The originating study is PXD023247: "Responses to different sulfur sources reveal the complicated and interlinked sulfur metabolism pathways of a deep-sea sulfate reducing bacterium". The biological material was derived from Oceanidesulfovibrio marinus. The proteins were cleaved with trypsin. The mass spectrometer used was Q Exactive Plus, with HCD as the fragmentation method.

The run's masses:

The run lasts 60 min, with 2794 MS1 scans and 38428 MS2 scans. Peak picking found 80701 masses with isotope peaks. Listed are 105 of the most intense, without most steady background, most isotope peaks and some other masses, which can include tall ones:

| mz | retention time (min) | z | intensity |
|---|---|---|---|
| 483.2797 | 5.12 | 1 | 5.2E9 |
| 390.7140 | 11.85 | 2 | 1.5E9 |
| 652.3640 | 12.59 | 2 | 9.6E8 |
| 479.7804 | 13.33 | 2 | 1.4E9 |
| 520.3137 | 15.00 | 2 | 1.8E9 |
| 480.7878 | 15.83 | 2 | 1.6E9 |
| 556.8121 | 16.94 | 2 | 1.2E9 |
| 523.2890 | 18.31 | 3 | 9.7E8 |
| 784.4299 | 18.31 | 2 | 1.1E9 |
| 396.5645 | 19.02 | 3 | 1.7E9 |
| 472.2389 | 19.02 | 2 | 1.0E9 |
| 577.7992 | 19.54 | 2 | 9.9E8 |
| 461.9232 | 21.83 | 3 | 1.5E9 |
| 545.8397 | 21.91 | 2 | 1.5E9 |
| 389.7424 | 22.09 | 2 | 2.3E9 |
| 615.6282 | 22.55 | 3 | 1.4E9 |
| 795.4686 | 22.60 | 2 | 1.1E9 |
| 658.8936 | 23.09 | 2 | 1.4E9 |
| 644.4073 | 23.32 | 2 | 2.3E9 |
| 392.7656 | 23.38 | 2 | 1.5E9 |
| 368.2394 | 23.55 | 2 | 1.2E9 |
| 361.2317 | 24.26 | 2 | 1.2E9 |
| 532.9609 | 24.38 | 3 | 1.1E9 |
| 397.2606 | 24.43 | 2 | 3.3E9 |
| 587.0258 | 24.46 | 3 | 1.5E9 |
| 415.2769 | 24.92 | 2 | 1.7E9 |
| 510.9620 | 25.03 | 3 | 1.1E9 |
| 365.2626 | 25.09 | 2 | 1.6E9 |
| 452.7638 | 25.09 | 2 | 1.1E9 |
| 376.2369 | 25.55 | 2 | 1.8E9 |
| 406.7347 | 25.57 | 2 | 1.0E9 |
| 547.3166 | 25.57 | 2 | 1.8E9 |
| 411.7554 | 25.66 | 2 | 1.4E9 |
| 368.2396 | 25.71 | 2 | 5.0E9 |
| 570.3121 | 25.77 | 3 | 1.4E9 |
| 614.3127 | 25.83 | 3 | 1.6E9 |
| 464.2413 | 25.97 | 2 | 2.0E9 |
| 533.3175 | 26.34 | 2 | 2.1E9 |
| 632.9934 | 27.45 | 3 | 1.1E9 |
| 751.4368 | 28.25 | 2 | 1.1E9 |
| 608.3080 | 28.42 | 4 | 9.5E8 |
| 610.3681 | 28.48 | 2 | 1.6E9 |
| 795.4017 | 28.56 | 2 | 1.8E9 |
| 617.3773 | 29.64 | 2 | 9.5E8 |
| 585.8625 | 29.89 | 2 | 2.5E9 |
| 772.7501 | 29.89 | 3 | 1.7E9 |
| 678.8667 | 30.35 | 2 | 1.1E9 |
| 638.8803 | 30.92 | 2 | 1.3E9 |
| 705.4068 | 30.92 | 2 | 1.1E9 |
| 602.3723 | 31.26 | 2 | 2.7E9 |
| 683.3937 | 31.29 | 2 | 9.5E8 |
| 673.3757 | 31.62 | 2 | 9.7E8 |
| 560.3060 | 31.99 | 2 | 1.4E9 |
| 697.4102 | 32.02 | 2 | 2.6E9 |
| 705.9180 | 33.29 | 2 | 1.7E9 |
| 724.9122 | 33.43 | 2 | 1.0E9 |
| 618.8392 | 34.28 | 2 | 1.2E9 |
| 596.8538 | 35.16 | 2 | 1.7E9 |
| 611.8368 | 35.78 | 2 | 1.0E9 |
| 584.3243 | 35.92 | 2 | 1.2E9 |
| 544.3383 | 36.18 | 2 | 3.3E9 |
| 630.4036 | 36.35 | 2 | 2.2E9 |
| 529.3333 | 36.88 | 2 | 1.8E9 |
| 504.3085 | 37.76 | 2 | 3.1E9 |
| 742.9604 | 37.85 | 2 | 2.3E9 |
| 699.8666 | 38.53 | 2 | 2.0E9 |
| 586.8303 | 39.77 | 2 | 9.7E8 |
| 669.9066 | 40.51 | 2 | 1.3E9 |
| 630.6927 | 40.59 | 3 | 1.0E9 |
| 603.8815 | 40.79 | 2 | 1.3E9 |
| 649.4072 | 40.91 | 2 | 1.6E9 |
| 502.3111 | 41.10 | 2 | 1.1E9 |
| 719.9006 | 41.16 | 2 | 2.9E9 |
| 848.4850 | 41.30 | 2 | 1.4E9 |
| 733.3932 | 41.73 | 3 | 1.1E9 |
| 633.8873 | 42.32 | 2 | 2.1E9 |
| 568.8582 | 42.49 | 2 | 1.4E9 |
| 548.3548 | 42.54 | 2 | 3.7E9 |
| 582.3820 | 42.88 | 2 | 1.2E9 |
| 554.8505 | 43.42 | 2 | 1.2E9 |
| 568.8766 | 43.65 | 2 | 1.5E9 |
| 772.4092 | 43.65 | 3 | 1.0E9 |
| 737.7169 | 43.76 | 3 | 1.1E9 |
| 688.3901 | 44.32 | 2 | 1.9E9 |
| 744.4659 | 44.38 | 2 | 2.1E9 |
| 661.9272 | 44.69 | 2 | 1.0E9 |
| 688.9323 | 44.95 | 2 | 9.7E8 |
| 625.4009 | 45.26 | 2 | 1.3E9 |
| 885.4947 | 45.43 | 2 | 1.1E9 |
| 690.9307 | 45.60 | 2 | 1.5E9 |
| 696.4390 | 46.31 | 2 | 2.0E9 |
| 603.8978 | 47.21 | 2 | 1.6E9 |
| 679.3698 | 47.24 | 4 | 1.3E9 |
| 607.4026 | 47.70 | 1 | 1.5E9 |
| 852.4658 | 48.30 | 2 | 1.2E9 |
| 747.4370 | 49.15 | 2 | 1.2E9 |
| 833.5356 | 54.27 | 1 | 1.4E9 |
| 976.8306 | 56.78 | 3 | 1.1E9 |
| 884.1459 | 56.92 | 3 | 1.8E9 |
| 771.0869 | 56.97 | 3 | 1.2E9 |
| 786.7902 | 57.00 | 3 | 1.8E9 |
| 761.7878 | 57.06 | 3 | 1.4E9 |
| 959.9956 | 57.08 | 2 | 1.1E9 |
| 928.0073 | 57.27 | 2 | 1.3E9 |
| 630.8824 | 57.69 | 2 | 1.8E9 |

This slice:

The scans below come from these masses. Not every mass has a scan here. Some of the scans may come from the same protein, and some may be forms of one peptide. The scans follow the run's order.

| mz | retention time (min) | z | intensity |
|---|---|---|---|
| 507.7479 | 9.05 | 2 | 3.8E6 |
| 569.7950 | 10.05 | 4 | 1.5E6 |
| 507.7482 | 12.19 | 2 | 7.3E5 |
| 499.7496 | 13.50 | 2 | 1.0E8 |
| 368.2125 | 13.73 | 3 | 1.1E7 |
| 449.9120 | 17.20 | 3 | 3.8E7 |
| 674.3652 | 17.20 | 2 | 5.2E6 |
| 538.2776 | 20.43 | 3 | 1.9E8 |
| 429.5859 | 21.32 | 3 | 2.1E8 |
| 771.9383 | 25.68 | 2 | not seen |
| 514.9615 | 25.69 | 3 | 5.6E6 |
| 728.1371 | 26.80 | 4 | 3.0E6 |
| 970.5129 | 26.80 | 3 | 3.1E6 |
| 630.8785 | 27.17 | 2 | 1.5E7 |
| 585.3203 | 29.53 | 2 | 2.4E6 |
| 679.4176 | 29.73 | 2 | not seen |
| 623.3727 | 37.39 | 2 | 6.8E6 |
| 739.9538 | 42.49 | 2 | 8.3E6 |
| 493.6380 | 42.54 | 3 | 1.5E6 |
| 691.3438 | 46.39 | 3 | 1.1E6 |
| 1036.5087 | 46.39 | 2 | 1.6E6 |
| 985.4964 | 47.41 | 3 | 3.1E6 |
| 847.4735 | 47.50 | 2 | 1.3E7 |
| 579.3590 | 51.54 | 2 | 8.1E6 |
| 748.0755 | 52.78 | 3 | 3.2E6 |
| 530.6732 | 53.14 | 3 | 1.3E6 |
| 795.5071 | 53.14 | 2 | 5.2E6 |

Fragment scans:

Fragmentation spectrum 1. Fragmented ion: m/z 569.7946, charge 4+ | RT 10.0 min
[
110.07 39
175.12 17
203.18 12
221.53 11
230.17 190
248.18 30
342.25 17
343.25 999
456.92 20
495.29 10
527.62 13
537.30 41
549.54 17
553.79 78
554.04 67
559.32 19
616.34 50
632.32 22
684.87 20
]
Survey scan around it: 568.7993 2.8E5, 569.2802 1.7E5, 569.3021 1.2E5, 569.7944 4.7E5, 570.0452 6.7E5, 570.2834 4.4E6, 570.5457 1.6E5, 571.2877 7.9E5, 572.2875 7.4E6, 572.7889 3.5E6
Rank 1: [TMT6plex]-M[Oxidation]EETTAHNQK[TMT6plex]PGMTAR
Confidence: very likely, 90%
Assignments: cleaved tag = 230.17 | precursor-CH4SO^4 = 553.79 | precursor-CH4SO^4 13C = 554.04 | y9^2 = 616.34 | Imm-H = 110.07 | y6 = 632.32 | y10^3 = 456.92 | y10^2 = 684.87 | y8^2 = 559.32 | y1 = 175.12 | y7^2 = 495.29

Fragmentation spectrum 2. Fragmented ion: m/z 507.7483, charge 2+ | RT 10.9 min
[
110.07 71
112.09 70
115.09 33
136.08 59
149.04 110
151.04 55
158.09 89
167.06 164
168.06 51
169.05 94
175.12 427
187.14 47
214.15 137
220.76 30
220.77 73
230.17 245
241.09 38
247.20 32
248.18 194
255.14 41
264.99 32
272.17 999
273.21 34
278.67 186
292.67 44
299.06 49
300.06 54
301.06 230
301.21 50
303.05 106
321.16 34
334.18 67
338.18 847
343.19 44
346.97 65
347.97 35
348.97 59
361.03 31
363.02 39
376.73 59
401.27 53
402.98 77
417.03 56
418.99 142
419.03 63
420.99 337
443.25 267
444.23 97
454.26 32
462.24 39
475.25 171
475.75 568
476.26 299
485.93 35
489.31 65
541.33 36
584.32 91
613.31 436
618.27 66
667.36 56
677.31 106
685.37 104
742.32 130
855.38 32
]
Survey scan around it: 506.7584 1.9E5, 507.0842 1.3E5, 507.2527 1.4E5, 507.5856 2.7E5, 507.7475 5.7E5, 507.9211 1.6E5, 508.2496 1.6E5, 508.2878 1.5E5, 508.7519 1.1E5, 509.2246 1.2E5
Rank 1: [TMT6plex]-AGM[Oxidation]GDYR
Confidence: very likely, 90%
Assignments: y2 = 338.18 | precursor-CH4SO^2 = 475.75 | b5-CH4SO = 613.31 | y1 = 175.12 | cleaved tag = 230.17 | b5 = 677.31 | y1-NH3 = 158.09 | Imm-R-NH3 = 112.09 | Imm-Y = 136.08 | b1 = 301.21 | y2-NH3 = 321.16 | a1 = 273.21

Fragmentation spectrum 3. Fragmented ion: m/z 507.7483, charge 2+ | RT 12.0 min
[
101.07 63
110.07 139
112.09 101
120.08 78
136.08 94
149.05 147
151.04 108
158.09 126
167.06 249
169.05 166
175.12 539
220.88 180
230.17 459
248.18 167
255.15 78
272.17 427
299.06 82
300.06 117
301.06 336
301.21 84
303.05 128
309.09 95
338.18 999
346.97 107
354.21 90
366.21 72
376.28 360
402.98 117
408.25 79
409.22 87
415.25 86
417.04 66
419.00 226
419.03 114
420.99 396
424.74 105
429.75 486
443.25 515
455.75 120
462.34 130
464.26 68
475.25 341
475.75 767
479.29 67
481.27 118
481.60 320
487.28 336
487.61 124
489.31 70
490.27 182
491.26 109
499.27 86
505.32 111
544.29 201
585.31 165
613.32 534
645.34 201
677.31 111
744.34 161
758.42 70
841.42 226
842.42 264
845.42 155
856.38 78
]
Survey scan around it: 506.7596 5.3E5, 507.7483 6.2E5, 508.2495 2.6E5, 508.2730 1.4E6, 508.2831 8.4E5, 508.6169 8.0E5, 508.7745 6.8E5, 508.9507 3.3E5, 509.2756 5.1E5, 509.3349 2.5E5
The same precursor as scan 2. The peaks in common include that scan's b1, b5, y1 and y2.
Rank 1: [TMT6plex]-AGM[Oxidation]GDYR
Confidence: very likely, 90%
Assignments: y2 = 338.18 | precursor-CH4SO^2 = 475.75 | y1 = 175.12 | b5-CH4SO = 613.32 | cleaved tag = 230.17 | y1-NH3 = 158.09 | b5 = 677.31 | Imm-R-NH3 = 112.09 | Imm-Y = 136.08 | b1 = 301.21

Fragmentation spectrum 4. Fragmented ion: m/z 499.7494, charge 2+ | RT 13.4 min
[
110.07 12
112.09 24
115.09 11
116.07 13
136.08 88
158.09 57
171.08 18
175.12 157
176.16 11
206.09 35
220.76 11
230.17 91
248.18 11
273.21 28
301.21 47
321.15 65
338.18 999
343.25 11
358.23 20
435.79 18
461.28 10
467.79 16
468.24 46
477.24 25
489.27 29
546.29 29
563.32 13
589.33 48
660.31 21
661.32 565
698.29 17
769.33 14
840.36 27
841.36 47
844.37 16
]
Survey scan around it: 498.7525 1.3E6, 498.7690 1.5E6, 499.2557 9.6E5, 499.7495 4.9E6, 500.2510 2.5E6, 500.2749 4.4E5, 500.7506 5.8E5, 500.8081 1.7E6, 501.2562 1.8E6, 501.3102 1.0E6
Against scan 2, this peptide measures about 16.00 Da lighter. Recurring here: that scan's b1, y1 and y2. Moved by the same mass: scan 2's b5 to 661.32.
Rank 1: [TMT6plex]-AGMGDYR
Confidence: near certain, 98%
Assignments: y2 = 338.18 | b5 = 661.32 | y1 = 175.12 | cleaved tag = 230.17 | Imm-Y = 136.08 | y2-NH3 = 321.15 | y1-NH3 = 158.09 | b1 = 301.21 | b3 = 489.27 | b4 = 546.29 | a1 = 273.21 | Imm-R-NH3 = 112.09 | b2 = 358.23 | y6 = 698.29 | a3 = 461.28

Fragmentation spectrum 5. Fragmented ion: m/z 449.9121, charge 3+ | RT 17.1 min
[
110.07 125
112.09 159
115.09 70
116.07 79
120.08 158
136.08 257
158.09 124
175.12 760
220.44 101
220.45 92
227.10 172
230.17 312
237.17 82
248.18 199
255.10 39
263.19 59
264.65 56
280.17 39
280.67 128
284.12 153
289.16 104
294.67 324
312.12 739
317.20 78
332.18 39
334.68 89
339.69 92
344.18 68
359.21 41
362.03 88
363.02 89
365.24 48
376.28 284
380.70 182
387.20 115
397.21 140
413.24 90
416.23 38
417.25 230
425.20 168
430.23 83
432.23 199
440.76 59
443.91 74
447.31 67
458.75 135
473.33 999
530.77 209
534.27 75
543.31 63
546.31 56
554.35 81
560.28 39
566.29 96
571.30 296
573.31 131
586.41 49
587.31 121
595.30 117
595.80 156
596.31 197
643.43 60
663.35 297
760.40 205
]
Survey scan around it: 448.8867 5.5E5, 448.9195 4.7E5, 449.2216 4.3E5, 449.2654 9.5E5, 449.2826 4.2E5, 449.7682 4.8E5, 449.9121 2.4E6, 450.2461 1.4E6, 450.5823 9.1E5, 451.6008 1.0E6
Rank 1: [TMT6plex]-SDRPPDYLR
Confidence: near certain, 99%
Assignments: y1 = 175.12 | b3^2 = 294.67 | cleaved tag = 230.17 | y5 = 663.35 | b3-NH3 = 571.30 | Imm-Y = 136.08 | b7^2 = 530.77 | y6 = 760.40 | b2 = 432.23 | y6^2 = 380.70 | Imm-R-NH3 = 112.09 | y7^2 = 458.75 | y1-NH3 = 158.09 | b8^2 = 587.31 | y4 = 566.29 | b4-NH3^2 = 334.68 | b1 = 317.20 | precursor-H2O^3 = 443.91 | y5^2 = 332.18

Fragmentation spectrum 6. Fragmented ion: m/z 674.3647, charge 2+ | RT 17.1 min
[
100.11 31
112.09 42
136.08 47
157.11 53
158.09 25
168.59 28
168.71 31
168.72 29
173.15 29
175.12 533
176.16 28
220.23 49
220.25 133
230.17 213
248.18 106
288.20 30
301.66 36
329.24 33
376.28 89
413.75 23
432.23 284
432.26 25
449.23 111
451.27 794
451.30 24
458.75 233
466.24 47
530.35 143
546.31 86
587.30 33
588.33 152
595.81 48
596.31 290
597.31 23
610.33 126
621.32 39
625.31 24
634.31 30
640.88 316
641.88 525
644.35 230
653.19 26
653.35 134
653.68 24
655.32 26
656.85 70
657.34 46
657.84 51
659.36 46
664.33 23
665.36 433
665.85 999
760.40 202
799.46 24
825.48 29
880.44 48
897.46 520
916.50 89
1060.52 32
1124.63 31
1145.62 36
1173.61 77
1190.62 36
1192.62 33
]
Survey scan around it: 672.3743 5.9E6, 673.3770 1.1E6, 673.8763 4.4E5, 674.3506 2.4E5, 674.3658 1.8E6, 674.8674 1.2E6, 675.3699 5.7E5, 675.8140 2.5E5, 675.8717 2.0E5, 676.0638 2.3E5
Same neutral mass as scan 5, at another charge and at about the same time. Recurring here: scan 5's b2, b8^2, y1, y6 and y7^2.
Rank 1: [TMT6plex]-SDRPPDYLR
Confidence: very likely, 95%
Assignments: precursor-NH3^2 = 665.85 | y3 = 451.27 | y1 = 175.12 | b6 = 897.46 | precursor-H2O^2 = 665.36 | b2 = 432.23 | y7^2 = 458.75 | cleaved tag = 230.17 | y6 = 760.40 | b3 = 588.33 | b6^2 = 449.23 | y7 = 916.50 | b8 = 1173.61 | y1-H2O = 157.11 | b6-NH3 = 880.44 | internal DRPP = 466.24 | Imm-Y = 136.08 | Imm-R-NH3 = 112.09 | a8 = 1145.62 | b8^2 = 587.30 | b7 = 1060.52 | y2 = 288.20 | y1-NH3 = 158.09

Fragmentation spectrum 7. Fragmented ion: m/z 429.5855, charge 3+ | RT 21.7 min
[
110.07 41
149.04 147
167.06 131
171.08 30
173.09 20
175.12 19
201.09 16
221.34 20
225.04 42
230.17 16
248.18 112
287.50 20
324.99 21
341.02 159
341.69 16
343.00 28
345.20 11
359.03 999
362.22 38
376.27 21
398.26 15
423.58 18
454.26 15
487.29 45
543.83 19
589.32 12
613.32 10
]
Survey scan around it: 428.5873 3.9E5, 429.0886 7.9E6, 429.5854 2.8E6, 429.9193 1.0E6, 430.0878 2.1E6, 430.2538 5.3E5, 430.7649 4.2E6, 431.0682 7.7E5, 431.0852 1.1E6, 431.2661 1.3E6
Rank 1: unidentified

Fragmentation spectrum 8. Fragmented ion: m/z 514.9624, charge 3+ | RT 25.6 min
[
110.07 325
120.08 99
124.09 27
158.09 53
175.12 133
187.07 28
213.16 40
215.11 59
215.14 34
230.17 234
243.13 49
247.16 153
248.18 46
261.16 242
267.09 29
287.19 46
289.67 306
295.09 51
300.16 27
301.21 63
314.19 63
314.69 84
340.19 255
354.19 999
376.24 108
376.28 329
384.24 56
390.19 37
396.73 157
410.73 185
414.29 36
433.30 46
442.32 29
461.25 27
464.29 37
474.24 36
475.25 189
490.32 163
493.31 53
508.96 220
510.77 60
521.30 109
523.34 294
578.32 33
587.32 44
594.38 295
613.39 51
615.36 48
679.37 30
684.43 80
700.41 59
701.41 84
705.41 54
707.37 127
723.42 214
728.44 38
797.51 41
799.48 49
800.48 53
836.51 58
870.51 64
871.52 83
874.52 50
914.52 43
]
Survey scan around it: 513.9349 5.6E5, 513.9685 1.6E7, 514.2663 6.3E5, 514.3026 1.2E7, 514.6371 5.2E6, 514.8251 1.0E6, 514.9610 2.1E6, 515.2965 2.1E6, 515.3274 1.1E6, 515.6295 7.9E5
Rank 1: [TMT6plex]-GPHGEIEAFK[TMT6plex]
Confidence: near certain, 99%
Assignments: b5^2 = 354.19 | y1 = 376.28 | Imm-H = 110.07 | b4^2 = 289.67 | y3 = 594.38 | y2 = 523.34 | b3^2 = 261.16 | cleaved tag = 230.17 | precursor-H2O^3 = 508.96 | y4 = 723.42 | b7^2 = 475.25 | b6^2 = 410.73 | b5 = 707.37 | b3 = 521.30 | Imm-F = 120.08 | b8^2 = 510.77 | y5 = 836.51 | b2 = 384.24 | y4-H2O = 705.41 | a3 = 493.31 | internal EI = 243.13 | b1 = 287.19 | internal EI-CO = 215.14 | b4 = 578.32 | a5 = 679.37 | internal GE = 187.07 | internal GEI = 300.16

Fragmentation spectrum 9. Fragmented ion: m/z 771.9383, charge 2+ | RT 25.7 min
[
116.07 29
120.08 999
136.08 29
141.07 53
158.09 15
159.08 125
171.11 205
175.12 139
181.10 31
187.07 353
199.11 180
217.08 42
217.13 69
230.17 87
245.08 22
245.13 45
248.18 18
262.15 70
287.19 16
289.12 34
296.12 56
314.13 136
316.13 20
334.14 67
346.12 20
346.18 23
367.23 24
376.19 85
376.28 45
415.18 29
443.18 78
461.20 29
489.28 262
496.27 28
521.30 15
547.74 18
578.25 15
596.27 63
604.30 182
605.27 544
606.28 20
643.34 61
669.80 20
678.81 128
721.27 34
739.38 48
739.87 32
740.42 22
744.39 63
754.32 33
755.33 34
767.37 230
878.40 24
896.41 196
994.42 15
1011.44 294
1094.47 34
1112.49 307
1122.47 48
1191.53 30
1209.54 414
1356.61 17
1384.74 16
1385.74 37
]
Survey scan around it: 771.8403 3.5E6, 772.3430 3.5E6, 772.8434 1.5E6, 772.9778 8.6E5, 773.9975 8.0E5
Rank 1: not identified

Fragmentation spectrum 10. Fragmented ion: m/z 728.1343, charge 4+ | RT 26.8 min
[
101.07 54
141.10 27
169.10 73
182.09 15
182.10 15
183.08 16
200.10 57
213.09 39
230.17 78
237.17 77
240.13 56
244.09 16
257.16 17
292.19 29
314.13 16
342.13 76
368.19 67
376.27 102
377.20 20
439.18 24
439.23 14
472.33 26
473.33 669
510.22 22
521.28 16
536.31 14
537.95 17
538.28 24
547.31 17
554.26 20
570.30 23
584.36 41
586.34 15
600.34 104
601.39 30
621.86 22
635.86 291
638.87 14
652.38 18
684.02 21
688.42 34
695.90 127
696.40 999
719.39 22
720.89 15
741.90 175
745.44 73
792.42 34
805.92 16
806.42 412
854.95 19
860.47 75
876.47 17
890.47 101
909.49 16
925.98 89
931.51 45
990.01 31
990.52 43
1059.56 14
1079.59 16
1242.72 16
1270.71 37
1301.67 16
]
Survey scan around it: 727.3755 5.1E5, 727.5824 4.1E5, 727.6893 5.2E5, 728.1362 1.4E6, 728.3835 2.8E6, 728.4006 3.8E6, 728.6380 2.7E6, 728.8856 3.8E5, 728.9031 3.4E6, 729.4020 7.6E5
Rank 1: [TMT6plex]-LRPGMTVSQAPDEPAAQADGSQPK[TMT6plex]
Confidence: near certain, 99%
Assignments: y2 = 473.33 | b13^2 = 806.42 | b10^2 = 635.86 | b12^2 = 741.90 | b9^2 = 600.34 | y1 = 376.27 | b15^2 = 890.47 | b16^2 = 925.98 | cleaved tag = 230.17 | y2^2 = 237.17 | internal PDE = 342.13 | y6 = 860.47 | internal AP = 169.10 | y5 = 745.44 | internal PAAQ = 368.19 | internal QA = 200.10 | internal PAA = 240.13 | Imm-Q = 101.07 | y7 = 931.51 | b17^2 13C = 990.52 | y3-NH3 = 584.36 | internal PD = 213.09 | b10 = 1270.71 | y4 = 688.42 | b17^2 = 990.01 | y3 = 601.39 | internal AP-CO = 141.10 | internal PDEP = 439.18 | internal PDEPA = 510.22 | internal PAAQAD = 554.26 | b14^2 = 854.95 | y8-H2O^2 = 521.28 | a10 = 1242.72 | internal ADG = 244.09 | y8 = 1059.56 | b8^2 = 536.31 | internal PAAQA = 439.23

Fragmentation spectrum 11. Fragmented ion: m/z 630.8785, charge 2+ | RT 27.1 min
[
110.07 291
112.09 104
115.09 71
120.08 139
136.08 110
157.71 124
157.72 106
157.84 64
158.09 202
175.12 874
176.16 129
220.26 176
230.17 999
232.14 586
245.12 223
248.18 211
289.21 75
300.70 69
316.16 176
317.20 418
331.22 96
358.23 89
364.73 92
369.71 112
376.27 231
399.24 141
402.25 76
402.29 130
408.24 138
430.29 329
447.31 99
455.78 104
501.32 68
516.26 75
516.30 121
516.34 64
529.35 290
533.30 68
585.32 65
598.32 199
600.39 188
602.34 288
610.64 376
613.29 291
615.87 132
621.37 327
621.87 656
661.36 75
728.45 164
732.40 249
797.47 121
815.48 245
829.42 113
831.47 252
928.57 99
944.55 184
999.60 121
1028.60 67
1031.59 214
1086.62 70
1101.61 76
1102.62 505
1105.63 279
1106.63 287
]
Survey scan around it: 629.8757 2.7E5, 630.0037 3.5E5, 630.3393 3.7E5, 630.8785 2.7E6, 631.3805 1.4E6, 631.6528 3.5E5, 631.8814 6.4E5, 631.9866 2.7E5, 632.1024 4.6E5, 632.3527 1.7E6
Rank 1: [TMT6plex]-SIVAQSLASR
Confidence: near certain, 99%
Assignments: cleaved tag = 230.17 | y1 = 175.12 | precursor-H2O^2 = 621.87 | b1 = 317.20 | b2 = 430.29 | b3 = 529.35 | y8 = 831.47 | y7 = 732.40 | b6 = 815.48 | y2-NH3 = 245.12 | y1-NH3 = 158.09 | b4 = 600.39 | y9 = 944.55 | y3-NH3 = 316.16 | b5 = 728.45 | a2 = 402.29 | b6-H2O = 797.47 | b8 = 999.60 | Imm-R-NH3 = 112.09 | b7 = 928.57 | a1 = 289.21 | y6 = 661.36 | y5 = 533.30

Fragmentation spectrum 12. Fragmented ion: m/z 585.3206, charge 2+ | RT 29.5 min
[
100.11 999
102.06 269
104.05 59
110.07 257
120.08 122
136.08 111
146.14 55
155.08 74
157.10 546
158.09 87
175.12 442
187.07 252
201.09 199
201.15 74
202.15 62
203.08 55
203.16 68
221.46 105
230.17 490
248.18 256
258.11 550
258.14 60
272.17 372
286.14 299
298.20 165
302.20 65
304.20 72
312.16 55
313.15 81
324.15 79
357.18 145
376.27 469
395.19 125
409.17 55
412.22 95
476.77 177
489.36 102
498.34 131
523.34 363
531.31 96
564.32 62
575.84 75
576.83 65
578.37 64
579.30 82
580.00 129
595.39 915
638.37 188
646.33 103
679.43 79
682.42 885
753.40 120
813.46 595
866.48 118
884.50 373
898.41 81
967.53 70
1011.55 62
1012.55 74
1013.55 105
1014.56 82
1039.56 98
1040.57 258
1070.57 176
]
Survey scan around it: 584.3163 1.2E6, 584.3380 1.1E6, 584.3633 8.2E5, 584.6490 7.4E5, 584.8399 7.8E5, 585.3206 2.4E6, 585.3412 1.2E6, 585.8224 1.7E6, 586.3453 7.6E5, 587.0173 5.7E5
Rank 1: VGEAMSPPLIR
Confidence: near certain, 99%
Assignments: y5 = 595.39 | y6 = 682.42 | y7 = 813.46 | internal GEA = 258.11 | b2 = 157.10 | y1 = 175.12 | y8 = 884.50 | b3 = 286.14 | Imm-E = 102.06 | y10 = 1070.57 | y5^2 = 298.20 | b4 = 357.18 | y4 = 498.34 | y9 = 1013.55 | y1-NH3 = 158.09 | y5-NH3 = 578.37 | a3 = 258.14 | Imm-M = 104.05

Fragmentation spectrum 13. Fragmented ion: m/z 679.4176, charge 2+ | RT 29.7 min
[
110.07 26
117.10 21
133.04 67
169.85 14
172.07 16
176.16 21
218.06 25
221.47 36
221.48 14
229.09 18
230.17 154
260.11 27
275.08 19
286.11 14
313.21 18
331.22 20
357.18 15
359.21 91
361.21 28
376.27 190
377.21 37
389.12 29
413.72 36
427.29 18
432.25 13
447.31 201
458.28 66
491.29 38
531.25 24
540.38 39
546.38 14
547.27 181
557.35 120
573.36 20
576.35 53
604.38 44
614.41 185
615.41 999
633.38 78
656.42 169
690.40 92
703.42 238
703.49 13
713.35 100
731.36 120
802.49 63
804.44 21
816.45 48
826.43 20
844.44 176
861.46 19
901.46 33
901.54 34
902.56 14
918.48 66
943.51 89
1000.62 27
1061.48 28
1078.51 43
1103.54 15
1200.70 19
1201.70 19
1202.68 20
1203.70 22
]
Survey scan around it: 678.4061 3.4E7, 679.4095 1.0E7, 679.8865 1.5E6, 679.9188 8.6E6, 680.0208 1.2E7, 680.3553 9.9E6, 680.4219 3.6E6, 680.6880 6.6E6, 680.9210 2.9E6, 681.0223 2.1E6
Rank 1: [TMT6plex]-EVAPREAK[TMT6plex]
Confidence: toss-up, 60%
Assignments: y2 = 447.31 | y1 = 376.27 | cleaved tag = 230.17 | b1 = 359.21 | b2 = 458.28 | y3 = 576.35 | a1 = 331.22

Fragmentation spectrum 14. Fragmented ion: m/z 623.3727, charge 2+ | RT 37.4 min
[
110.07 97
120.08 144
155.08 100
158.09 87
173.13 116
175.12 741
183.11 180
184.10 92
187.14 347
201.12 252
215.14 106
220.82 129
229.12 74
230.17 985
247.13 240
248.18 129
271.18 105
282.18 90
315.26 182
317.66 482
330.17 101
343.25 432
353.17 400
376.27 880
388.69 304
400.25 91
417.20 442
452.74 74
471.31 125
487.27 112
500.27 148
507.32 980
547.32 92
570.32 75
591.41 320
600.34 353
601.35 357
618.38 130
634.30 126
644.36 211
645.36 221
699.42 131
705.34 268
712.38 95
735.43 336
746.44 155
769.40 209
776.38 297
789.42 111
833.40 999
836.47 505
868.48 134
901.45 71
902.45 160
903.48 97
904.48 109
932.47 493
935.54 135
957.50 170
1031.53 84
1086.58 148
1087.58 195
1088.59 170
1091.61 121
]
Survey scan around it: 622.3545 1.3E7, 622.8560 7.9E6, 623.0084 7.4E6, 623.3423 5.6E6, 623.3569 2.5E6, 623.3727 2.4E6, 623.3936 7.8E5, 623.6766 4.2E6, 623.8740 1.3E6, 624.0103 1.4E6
Rank 1: [TMT6plex]-LLNELATSR
Confidence: long shot, 30%
Assignments: cleaved tag = 230.17 | y1 = 175.12 | y4-NH3 = 417.20 | b1 = 343.25 | a1 = 315.26 | b4 = 699.42 | y8 13C = 904.48 | y8 = 903.48 | y5 = 547.32 | y1-NH3 = 158.09

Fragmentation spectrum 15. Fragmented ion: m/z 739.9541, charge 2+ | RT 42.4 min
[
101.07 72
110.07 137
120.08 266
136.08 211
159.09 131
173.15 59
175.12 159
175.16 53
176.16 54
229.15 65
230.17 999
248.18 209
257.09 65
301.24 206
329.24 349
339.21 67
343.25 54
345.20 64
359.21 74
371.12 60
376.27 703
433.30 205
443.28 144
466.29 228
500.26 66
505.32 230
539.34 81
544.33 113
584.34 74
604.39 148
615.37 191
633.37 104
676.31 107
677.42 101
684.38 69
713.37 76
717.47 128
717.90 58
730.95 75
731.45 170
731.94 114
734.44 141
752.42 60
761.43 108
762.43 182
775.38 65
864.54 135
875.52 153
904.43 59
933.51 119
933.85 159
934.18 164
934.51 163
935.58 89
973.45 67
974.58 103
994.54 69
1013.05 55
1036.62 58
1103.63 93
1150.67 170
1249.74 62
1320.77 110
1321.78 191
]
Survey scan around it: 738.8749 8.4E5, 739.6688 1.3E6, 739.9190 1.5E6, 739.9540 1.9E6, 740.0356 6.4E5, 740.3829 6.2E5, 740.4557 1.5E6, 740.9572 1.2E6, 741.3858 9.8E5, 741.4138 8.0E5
Rank 1: [TMT6plex]-VNTAFLVEK[TMT6plex]
Confidence: near certain, 99%
Assignments: cleaved tag = 230.17 | y1 = 376.27 | b1 = 329.24 | Imm-F = 120.08 | y2 = 505.32 | a1 = 301.24 | b4 = 615.37 | b5 = 762.43 | y8 = 1150.67 | b6 = 875.52 | y3 = 604.39 | b2 = 443.28 | a5 = 734.44 | y5 = 864.54 | y4 = 717.47 | b3 = 544.33 | b7 = 974.58 | b8 = 1103.63 | y6 = 935.58 | precursor-H2O^2 = 730.95 | y7 = 1036.62

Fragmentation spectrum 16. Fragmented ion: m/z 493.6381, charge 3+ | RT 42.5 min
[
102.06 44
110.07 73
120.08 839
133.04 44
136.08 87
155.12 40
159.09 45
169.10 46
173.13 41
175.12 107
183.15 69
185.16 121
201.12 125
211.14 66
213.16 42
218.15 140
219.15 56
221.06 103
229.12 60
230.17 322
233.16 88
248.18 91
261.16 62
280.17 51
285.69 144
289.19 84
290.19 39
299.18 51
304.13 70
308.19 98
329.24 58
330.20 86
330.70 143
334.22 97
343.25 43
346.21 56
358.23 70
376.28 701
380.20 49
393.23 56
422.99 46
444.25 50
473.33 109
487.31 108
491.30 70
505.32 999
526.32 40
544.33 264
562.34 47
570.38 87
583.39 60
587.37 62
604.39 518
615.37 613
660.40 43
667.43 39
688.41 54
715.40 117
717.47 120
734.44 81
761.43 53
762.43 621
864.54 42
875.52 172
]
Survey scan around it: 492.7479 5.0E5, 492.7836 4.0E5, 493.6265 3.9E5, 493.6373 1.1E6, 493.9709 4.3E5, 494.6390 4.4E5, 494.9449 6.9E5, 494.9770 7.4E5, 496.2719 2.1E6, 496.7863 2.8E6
The same neutral mass as scan 15, at another charge and at about the same time. Recurring here: that scan's b4, b5, b6, y1, y2, y3, y4 and y5.
Rank 1: [TMT6plex]-VNTAFLVEK[TMT6plex]
Confidence: near certain, 99%
Assignments: y2 = 505.32 | Imm-F = 120.08 | y1 = 376.28 | b5 = 762.43 | b4 = 615.37 | y3 = 604.39 | cleaved tag = 230.17 | b3 = 544.33 | b6 = 875.52 | internal VE-CO = 201.12 | internal LV-CO = 185.16 | y4 = 717.47 | y2-H2O = 487.31 | internal FL-CO = 233.16 | a5 = 734.44 | internal FL = 261.16 | a4 = 587.37 | internal VE = 229.12 | b1 = 329.24 | Imm-E = 102.06 | internal LV = 213.16 | y5 = 864.54 | b3-H2O = 526.32

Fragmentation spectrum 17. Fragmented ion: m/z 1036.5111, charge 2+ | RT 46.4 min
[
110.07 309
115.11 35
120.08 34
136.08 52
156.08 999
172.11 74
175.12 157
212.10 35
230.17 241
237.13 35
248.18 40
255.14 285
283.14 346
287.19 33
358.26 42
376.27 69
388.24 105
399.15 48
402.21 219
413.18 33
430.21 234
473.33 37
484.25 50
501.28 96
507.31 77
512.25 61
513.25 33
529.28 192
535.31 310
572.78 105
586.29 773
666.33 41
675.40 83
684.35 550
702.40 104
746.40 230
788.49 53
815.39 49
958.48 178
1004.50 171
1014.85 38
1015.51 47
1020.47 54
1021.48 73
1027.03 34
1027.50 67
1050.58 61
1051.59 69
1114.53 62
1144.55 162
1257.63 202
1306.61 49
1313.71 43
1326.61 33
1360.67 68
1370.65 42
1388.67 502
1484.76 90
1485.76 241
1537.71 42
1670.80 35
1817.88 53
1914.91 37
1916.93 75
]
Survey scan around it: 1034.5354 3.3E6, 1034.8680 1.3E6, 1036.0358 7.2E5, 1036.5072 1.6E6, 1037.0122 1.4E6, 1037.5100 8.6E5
Rank 1: [TMT6plex]-GTFPNPDGELMPGQFVH
Confidence: near certain, 99%
Assignments: y1 = 156.08 | y6 = 684.35 | b11 = 1388.67 | internal PGQ = 283.14 | b3 = 535.31 | Imm-H = 110.07 | y2 = 255.14 | cleaved tag = 230.17 | internal PGQF = 430.21 | b5 = 746.40 | y3 = 402.21 | b10 = 1257.63 | internal PGQFV = 529.28 | b7 = 958.48 | b9 = 1144.55 | b2 = 388.24 | a3 = 507.31 | b16 = 1916.93 | a11 = 1360.67 | precursor-H2O^2 = 1027.50 | y10 = 1114.53 | b15 = 1817.88 | y7 = 815.39 | internal PDGE = 399.15 | b8 = 1015.51 | b11-H2O = 1370.65 | y14 = 1537.71 | b14 = 1670.80 | y2-H2O = 237.13 | internal PN = 212.10 | Imm-F = 120.08 | y12 = 1326.61 | y4-NH3 = 513.25 | b1 = 287.19

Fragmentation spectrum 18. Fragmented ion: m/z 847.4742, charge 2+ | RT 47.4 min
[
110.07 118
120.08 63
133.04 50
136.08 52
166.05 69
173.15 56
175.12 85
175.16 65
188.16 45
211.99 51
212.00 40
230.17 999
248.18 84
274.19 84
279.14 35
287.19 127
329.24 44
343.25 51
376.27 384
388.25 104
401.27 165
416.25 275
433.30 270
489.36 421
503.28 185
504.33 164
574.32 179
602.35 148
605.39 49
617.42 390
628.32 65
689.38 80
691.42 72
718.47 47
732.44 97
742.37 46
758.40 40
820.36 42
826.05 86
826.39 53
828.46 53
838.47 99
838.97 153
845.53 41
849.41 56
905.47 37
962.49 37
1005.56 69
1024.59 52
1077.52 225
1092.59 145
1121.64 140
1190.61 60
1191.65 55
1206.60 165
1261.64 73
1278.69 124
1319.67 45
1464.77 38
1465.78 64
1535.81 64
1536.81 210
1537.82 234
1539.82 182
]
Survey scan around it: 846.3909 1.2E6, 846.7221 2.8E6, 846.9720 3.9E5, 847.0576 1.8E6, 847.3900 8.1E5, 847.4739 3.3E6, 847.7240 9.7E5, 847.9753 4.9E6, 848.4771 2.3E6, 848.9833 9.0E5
Rank 1: [TMT6plex]-WSVSC[Carbamidomethyl]LDLAGK[TMT6plex]
Confidence: near certain, 99%
Assignments: cleaved tag = 230.17 | y4 = 617.42 | y1 = 376.27 | b1 = 416.25 | y2 = 433.30 | b7 = 1077.52 | b2 = 503.28 | y3 = 504.33 | precursor-H2O^2 13C = 838.97 | b3 = 602.35 | y8 = 1092.59 | y10 = 1278.69 | a1 = 388.25 | precursor-H2O^2 = 838.47 | y5 = 732.44 | b4 = 689.38 | b9 = 1261.64 | y7 = 1005.56 | b8 = 1190.61 | b5 = 849.41 | Imm-C(cam) = 133.04 | y6 = 845.53 | b6 = 962.49

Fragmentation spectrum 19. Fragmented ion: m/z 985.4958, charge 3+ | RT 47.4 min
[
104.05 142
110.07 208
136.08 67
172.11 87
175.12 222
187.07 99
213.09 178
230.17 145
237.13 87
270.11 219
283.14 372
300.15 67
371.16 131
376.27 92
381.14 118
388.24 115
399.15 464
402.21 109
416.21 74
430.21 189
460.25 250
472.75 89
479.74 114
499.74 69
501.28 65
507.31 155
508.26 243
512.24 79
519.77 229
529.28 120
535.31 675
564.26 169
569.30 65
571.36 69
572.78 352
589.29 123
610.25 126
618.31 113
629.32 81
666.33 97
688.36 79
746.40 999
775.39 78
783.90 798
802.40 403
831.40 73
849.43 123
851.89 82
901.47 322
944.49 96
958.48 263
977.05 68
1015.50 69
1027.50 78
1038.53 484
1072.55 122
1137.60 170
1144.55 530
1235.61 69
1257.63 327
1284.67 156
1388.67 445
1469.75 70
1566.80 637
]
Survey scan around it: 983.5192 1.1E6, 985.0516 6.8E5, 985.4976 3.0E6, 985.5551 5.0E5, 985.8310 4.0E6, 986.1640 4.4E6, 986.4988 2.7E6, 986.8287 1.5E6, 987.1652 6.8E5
Compared with scan 17, the neutral mass is about 882.46 Da heavier. Recurring here: that scan's b2, b3, b5, b7, b8, b9, b10 and b11. Moved by the same mass: scan 17's y1 to 1038.53 (y9 here), y2 to 1137.60 (y10 here), y3 to 1284.67 (y11 here), y6 to 1566.80 (y14 here).
Rank 1: [TMT6plex]-GTFPNPDGELMPGQFVHVNVEGVER
Confidence: near certain, 99%
Assignments: b5 = 746.40 | y14^2 = 783.90 | b3 = 535.31 | y14 = 1566.80 | b9 = 1144.55 | y9 = 1038.53 | internal PDGE = 399.15 | b11 = 1388.67 | y7 = 802.40 | internal PGQ = 283.14 | b10 = 1257.63 | y8 = 901.47 | b7 = 958.48 | y4 = 460.25 | y9^2 = 519.77 | y1 = 175.12 | internal PDG = 270.11 | Imm-H = 110.07 | internal PGQF = 430.21 | internal PD = 213.09 | y10 = 1137.60 | y11 = 1284.67 | a3 = 507.31 | cleaved tag = 230.17 | Imm-M = 104.05 | internal PNPDGE = 610.25 | y15^2 = 849.43 | y5 = 589.29 | internal PGQFV = 529.28 | b2 = 388.24 | internal GE = 187.07 | internal PGQFVH = 666.33 | internal VH = 237.13 | internal PDGEL = 512.24 | y6 = 688.36 | y14-NH3^2 = 775.39 | b17^2 = 1027.50 | y13 = 1469.75 | b8 = 1015.50 | internal GEL = 300.15 | y10^2 = 569.30

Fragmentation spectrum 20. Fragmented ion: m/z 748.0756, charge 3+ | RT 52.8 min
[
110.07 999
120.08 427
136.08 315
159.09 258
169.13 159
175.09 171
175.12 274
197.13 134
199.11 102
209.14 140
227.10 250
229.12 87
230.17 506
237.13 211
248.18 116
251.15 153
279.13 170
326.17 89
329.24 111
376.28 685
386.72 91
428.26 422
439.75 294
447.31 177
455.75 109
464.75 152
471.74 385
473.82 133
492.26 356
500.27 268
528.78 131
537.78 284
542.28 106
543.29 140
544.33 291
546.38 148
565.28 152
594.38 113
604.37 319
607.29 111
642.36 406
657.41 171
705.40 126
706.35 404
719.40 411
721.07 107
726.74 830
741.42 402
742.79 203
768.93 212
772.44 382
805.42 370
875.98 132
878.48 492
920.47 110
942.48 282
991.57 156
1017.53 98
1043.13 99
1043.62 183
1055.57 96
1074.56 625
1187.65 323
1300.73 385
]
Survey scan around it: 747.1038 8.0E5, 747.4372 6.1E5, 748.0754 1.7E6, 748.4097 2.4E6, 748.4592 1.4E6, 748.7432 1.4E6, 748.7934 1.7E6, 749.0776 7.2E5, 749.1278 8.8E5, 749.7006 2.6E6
Rank 1: [TMT6plex]-SNILDSSAGLLHVVDGLM[Oxidation]R
Confidence: near certain, 99%
Assignments: Imm-H = 110.07 | precursor-CH4SO^3 = 726.74 | b9 = 1074.56 | cleaved tag = 230.17 | y8-CH4SO = 878.48 | y4-CH4SO = 428.26 | b12^2 = 719.40 | y6-CH4SO = 642.36 | y6 = 706.35 | y7-CH4SO = 741.42 | b11 = 1300.73 | y8^2 = 471.74 | b5 = 772.44 | y7 = 805.42 | y4 = 492.26 | b10 = 1187.65 | y8-CH4SO^2 = 439.75 | b3 = 544.33 | y8 = 942.48 | y1 = 175.12 | b13^2 = 768.93 | b4 = 657.41 | y9-CH4SO = 991.57 | y5-CH4SO = 543.29 | b15^2 = 875.98 | y5 = 607.29 | y9 = 1055.57

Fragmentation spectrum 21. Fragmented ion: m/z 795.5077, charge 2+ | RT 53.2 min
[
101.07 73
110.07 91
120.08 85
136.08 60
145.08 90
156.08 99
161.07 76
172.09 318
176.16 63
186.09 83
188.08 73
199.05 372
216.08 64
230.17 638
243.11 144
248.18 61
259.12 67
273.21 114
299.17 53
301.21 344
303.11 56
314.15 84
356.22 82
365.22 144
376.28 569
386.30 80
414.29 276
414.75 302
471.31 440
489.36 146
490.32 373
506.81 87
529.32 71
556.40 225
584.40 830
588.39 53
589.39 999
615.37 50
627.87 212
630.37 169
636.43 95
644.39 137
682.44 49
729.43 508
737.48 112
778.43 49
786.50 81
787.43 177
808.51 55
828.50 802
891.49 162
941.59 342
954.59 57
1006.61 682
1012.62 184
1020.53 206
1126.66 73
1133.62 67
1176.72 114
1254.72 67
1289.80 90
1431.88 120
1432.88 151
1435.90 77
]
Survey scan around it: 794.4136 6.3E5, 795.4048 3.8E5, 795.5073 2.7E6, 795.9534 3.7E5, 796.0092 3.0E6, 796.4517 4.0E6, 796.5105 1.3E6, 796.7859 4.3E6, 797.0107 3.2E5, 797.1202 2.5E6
Rank 1: [TMT6plex]-ALGLPTATFLK[TMT6plex]
Confidence: near certain, 99%
Assignments: b4 = 584.40 | y7 = 1006.61 | cleaved tag = 230.17 | y1 = 376.28 | b3 = 471.31 | b1 = 301.21 | b2 = 414.29 | a4 = 556.40 | y2 = 489.36 | y9 = 1176.72 | a1 = 273.21 | y4 = 737.48 | y3 = 636.43 | y10 = 1289.80 | Imm-F = 120.08 | precursor-H2O^2 = 786.50 | a2 = 386.30 | b8 = 954.59 | y5 = 808.51

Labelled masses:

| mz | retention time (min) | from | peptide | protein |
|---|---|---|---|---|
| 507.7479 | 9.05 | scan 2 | [TMT6plex]-AGM[Oxidation]GDYR | (4Fe-4S)-binding protein (A0ABX6NLA5) |
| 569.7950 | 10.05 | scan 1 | [TMT6plex]-M[Oxidation]EETTAHNQK[TMT6plex]PGMTAR | Efflux RND transporter periplasmic adaptor subunit (A0ABX6NG16) |
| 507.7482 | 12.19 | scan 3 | [TMT6plex]-AGM[Oxidation]GDYR | (4Fe-4S)-binding protein (A0ABX6NLA5) |
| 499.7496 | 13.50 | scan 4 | [TMT6plex]-AGMGDYR | (4Fe-4S)-binding protein (A0ABX6NLA5) |
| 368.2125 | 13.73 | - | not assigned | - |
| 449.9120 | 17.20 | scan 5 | [TMT6plex]-SDRPPDYLR | Uncharacterized protein (A0A6P1ZBL2) |
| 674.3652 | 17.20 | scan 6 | [TMT6plex]-SDRPPDYLR | Uncharacterized protein (A0A6P1ZBL2) |
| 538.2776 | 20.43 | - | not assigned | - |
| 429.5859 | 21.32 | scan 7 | not assigned | - |
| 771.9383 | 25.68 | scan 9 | not assigned | - |
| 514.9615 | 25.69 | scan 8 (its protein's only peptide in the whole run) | [TMT6plex]-GPHGEIEAFK[TMT6plex] | DUF1634 domain-containing protein (A0ABX6NK10) (rests on one peptide) |
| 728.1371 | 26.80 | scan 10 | [TMT6plex]-LRPGMTVSQAPDEPAAQADGSQPK[TMT6plex] | Efflux RND transporter periplasmic adaptor subunit (A0ABX6NG16) |
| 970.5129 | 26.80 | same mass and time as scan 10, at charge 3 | [TMT6plex]-LRPGMTVSQAPDEPAAQADGSQPK[TMT6plex] | Efflux RND transporter periplasmic adaptor subunit (A0ABX6NG16) |
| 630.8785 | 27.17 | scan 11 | [TMT6plex]-SIVAQSLASR | Tetratricopeptide repeat protein (A0ABX6NGB3) |
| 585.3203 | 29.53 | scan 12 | VGEAMSPPLIR | (4Fe-4S)-binding protein (A0ABX6NLA5) |
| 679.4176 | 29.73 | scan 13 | [TMT6plex]-EVAPREAK[TMT6plex] (uncertain) | Uncharacterized protein (A0A6P1ZBL2), if the peptide is right |
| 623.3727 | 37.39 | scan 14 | [TMT6plex]-LLNELATSR (only a guess) | Uncharacterized protein (A0A6P1ZBL2), if the peptide is right |
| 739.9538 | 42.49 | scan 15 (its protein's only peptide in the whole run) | [TMT6plex]-VNTAFLVEK[TMT6plex] | Ferrous iron transport protein A (A0ABX6NEL6) (rests on one peptide) |
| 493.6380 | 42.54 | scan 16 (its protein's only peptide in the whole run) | [TMT6plex]-VNTAFLVEK[TMT6plex] | Ferrous iron transport protein A (A0ABX6NEL6) (rests on one peptide) |
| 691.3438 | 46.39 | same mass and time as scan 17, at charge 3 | [TMT6plex]-GTFPNPDGELMPGQFVH | Efflux RND transporter periplasmic adaptor subunit (A0ABX6NG16) |
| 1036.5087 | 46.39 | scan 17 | [TMT6plex]-GTFPNPDGELMPGQFVH | Efflux RND transporter periplasmic adaptor subunit (A0ABX6NG16) |
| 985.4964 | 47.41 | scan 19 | [TMT6plex]-GTFPNPDGELMPGQFVHVNVEGVER | Efflux RND transporter periplasmic adaptor subunit (A0ABX6NG16) |
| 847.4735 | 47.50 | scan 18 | [TMT6plex]-WSVSC[Carbamidomethyl]LDLAGK[TMT6plex] | Uncharacterized protein (A0A6P1ZBL2) |
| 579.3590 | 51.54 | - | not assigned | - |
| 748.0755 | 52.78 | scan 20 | [TMT6plex]-SNILDSSAGLLHVVDGLM[Oxidation]R | (4Fe-4S)-binding protein (A0ABX6NLA5) |
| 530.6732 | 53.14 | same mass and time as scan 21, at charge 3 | [TMT6plex]-ALGLPTATFLK[TMT6plex] | Tetratricopeptide repeat protein (A0ABX6NGB3) |
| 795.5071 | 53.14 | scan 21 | [TMT6plex]-ALGLPTATFLK[TMT6plex] | Tetratricopeptide repeat protein (A0ABX6NGB3) |

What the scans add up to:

- Scans 1, 10, 17 and 19: 4 peptides of Efflux RND transporter periplasmic adaptor subunit (E8L03_11755, A0ABX6NG16). These scans cover residues 1-16, 298-322 and 386-409 of its 412 residues.
- Scans 2, 3, 4, 12 and 20: 3 peptides of (4Fe-4S)-binding protein (E8L03_20465, A0ABX6NLA5). These scans cover residues 133-162 and 240-246 of its 308 residues.
- Scans 5, 6 and 18: 2 peptides of Uncharacterized protein (DQK91_20660, A0A6P1ZBL2). These scans cover residues 59-67 and 134-144 of its 402 residues. Scans 13 and 14 may belong here too.
- Scans 11 and 21: 2 peptides of Tetratricopeptide repeat protein (E8L03_09125, A0ABX6NGB3). These scans cover residues 43-53 and 389-398 of its 514 residues.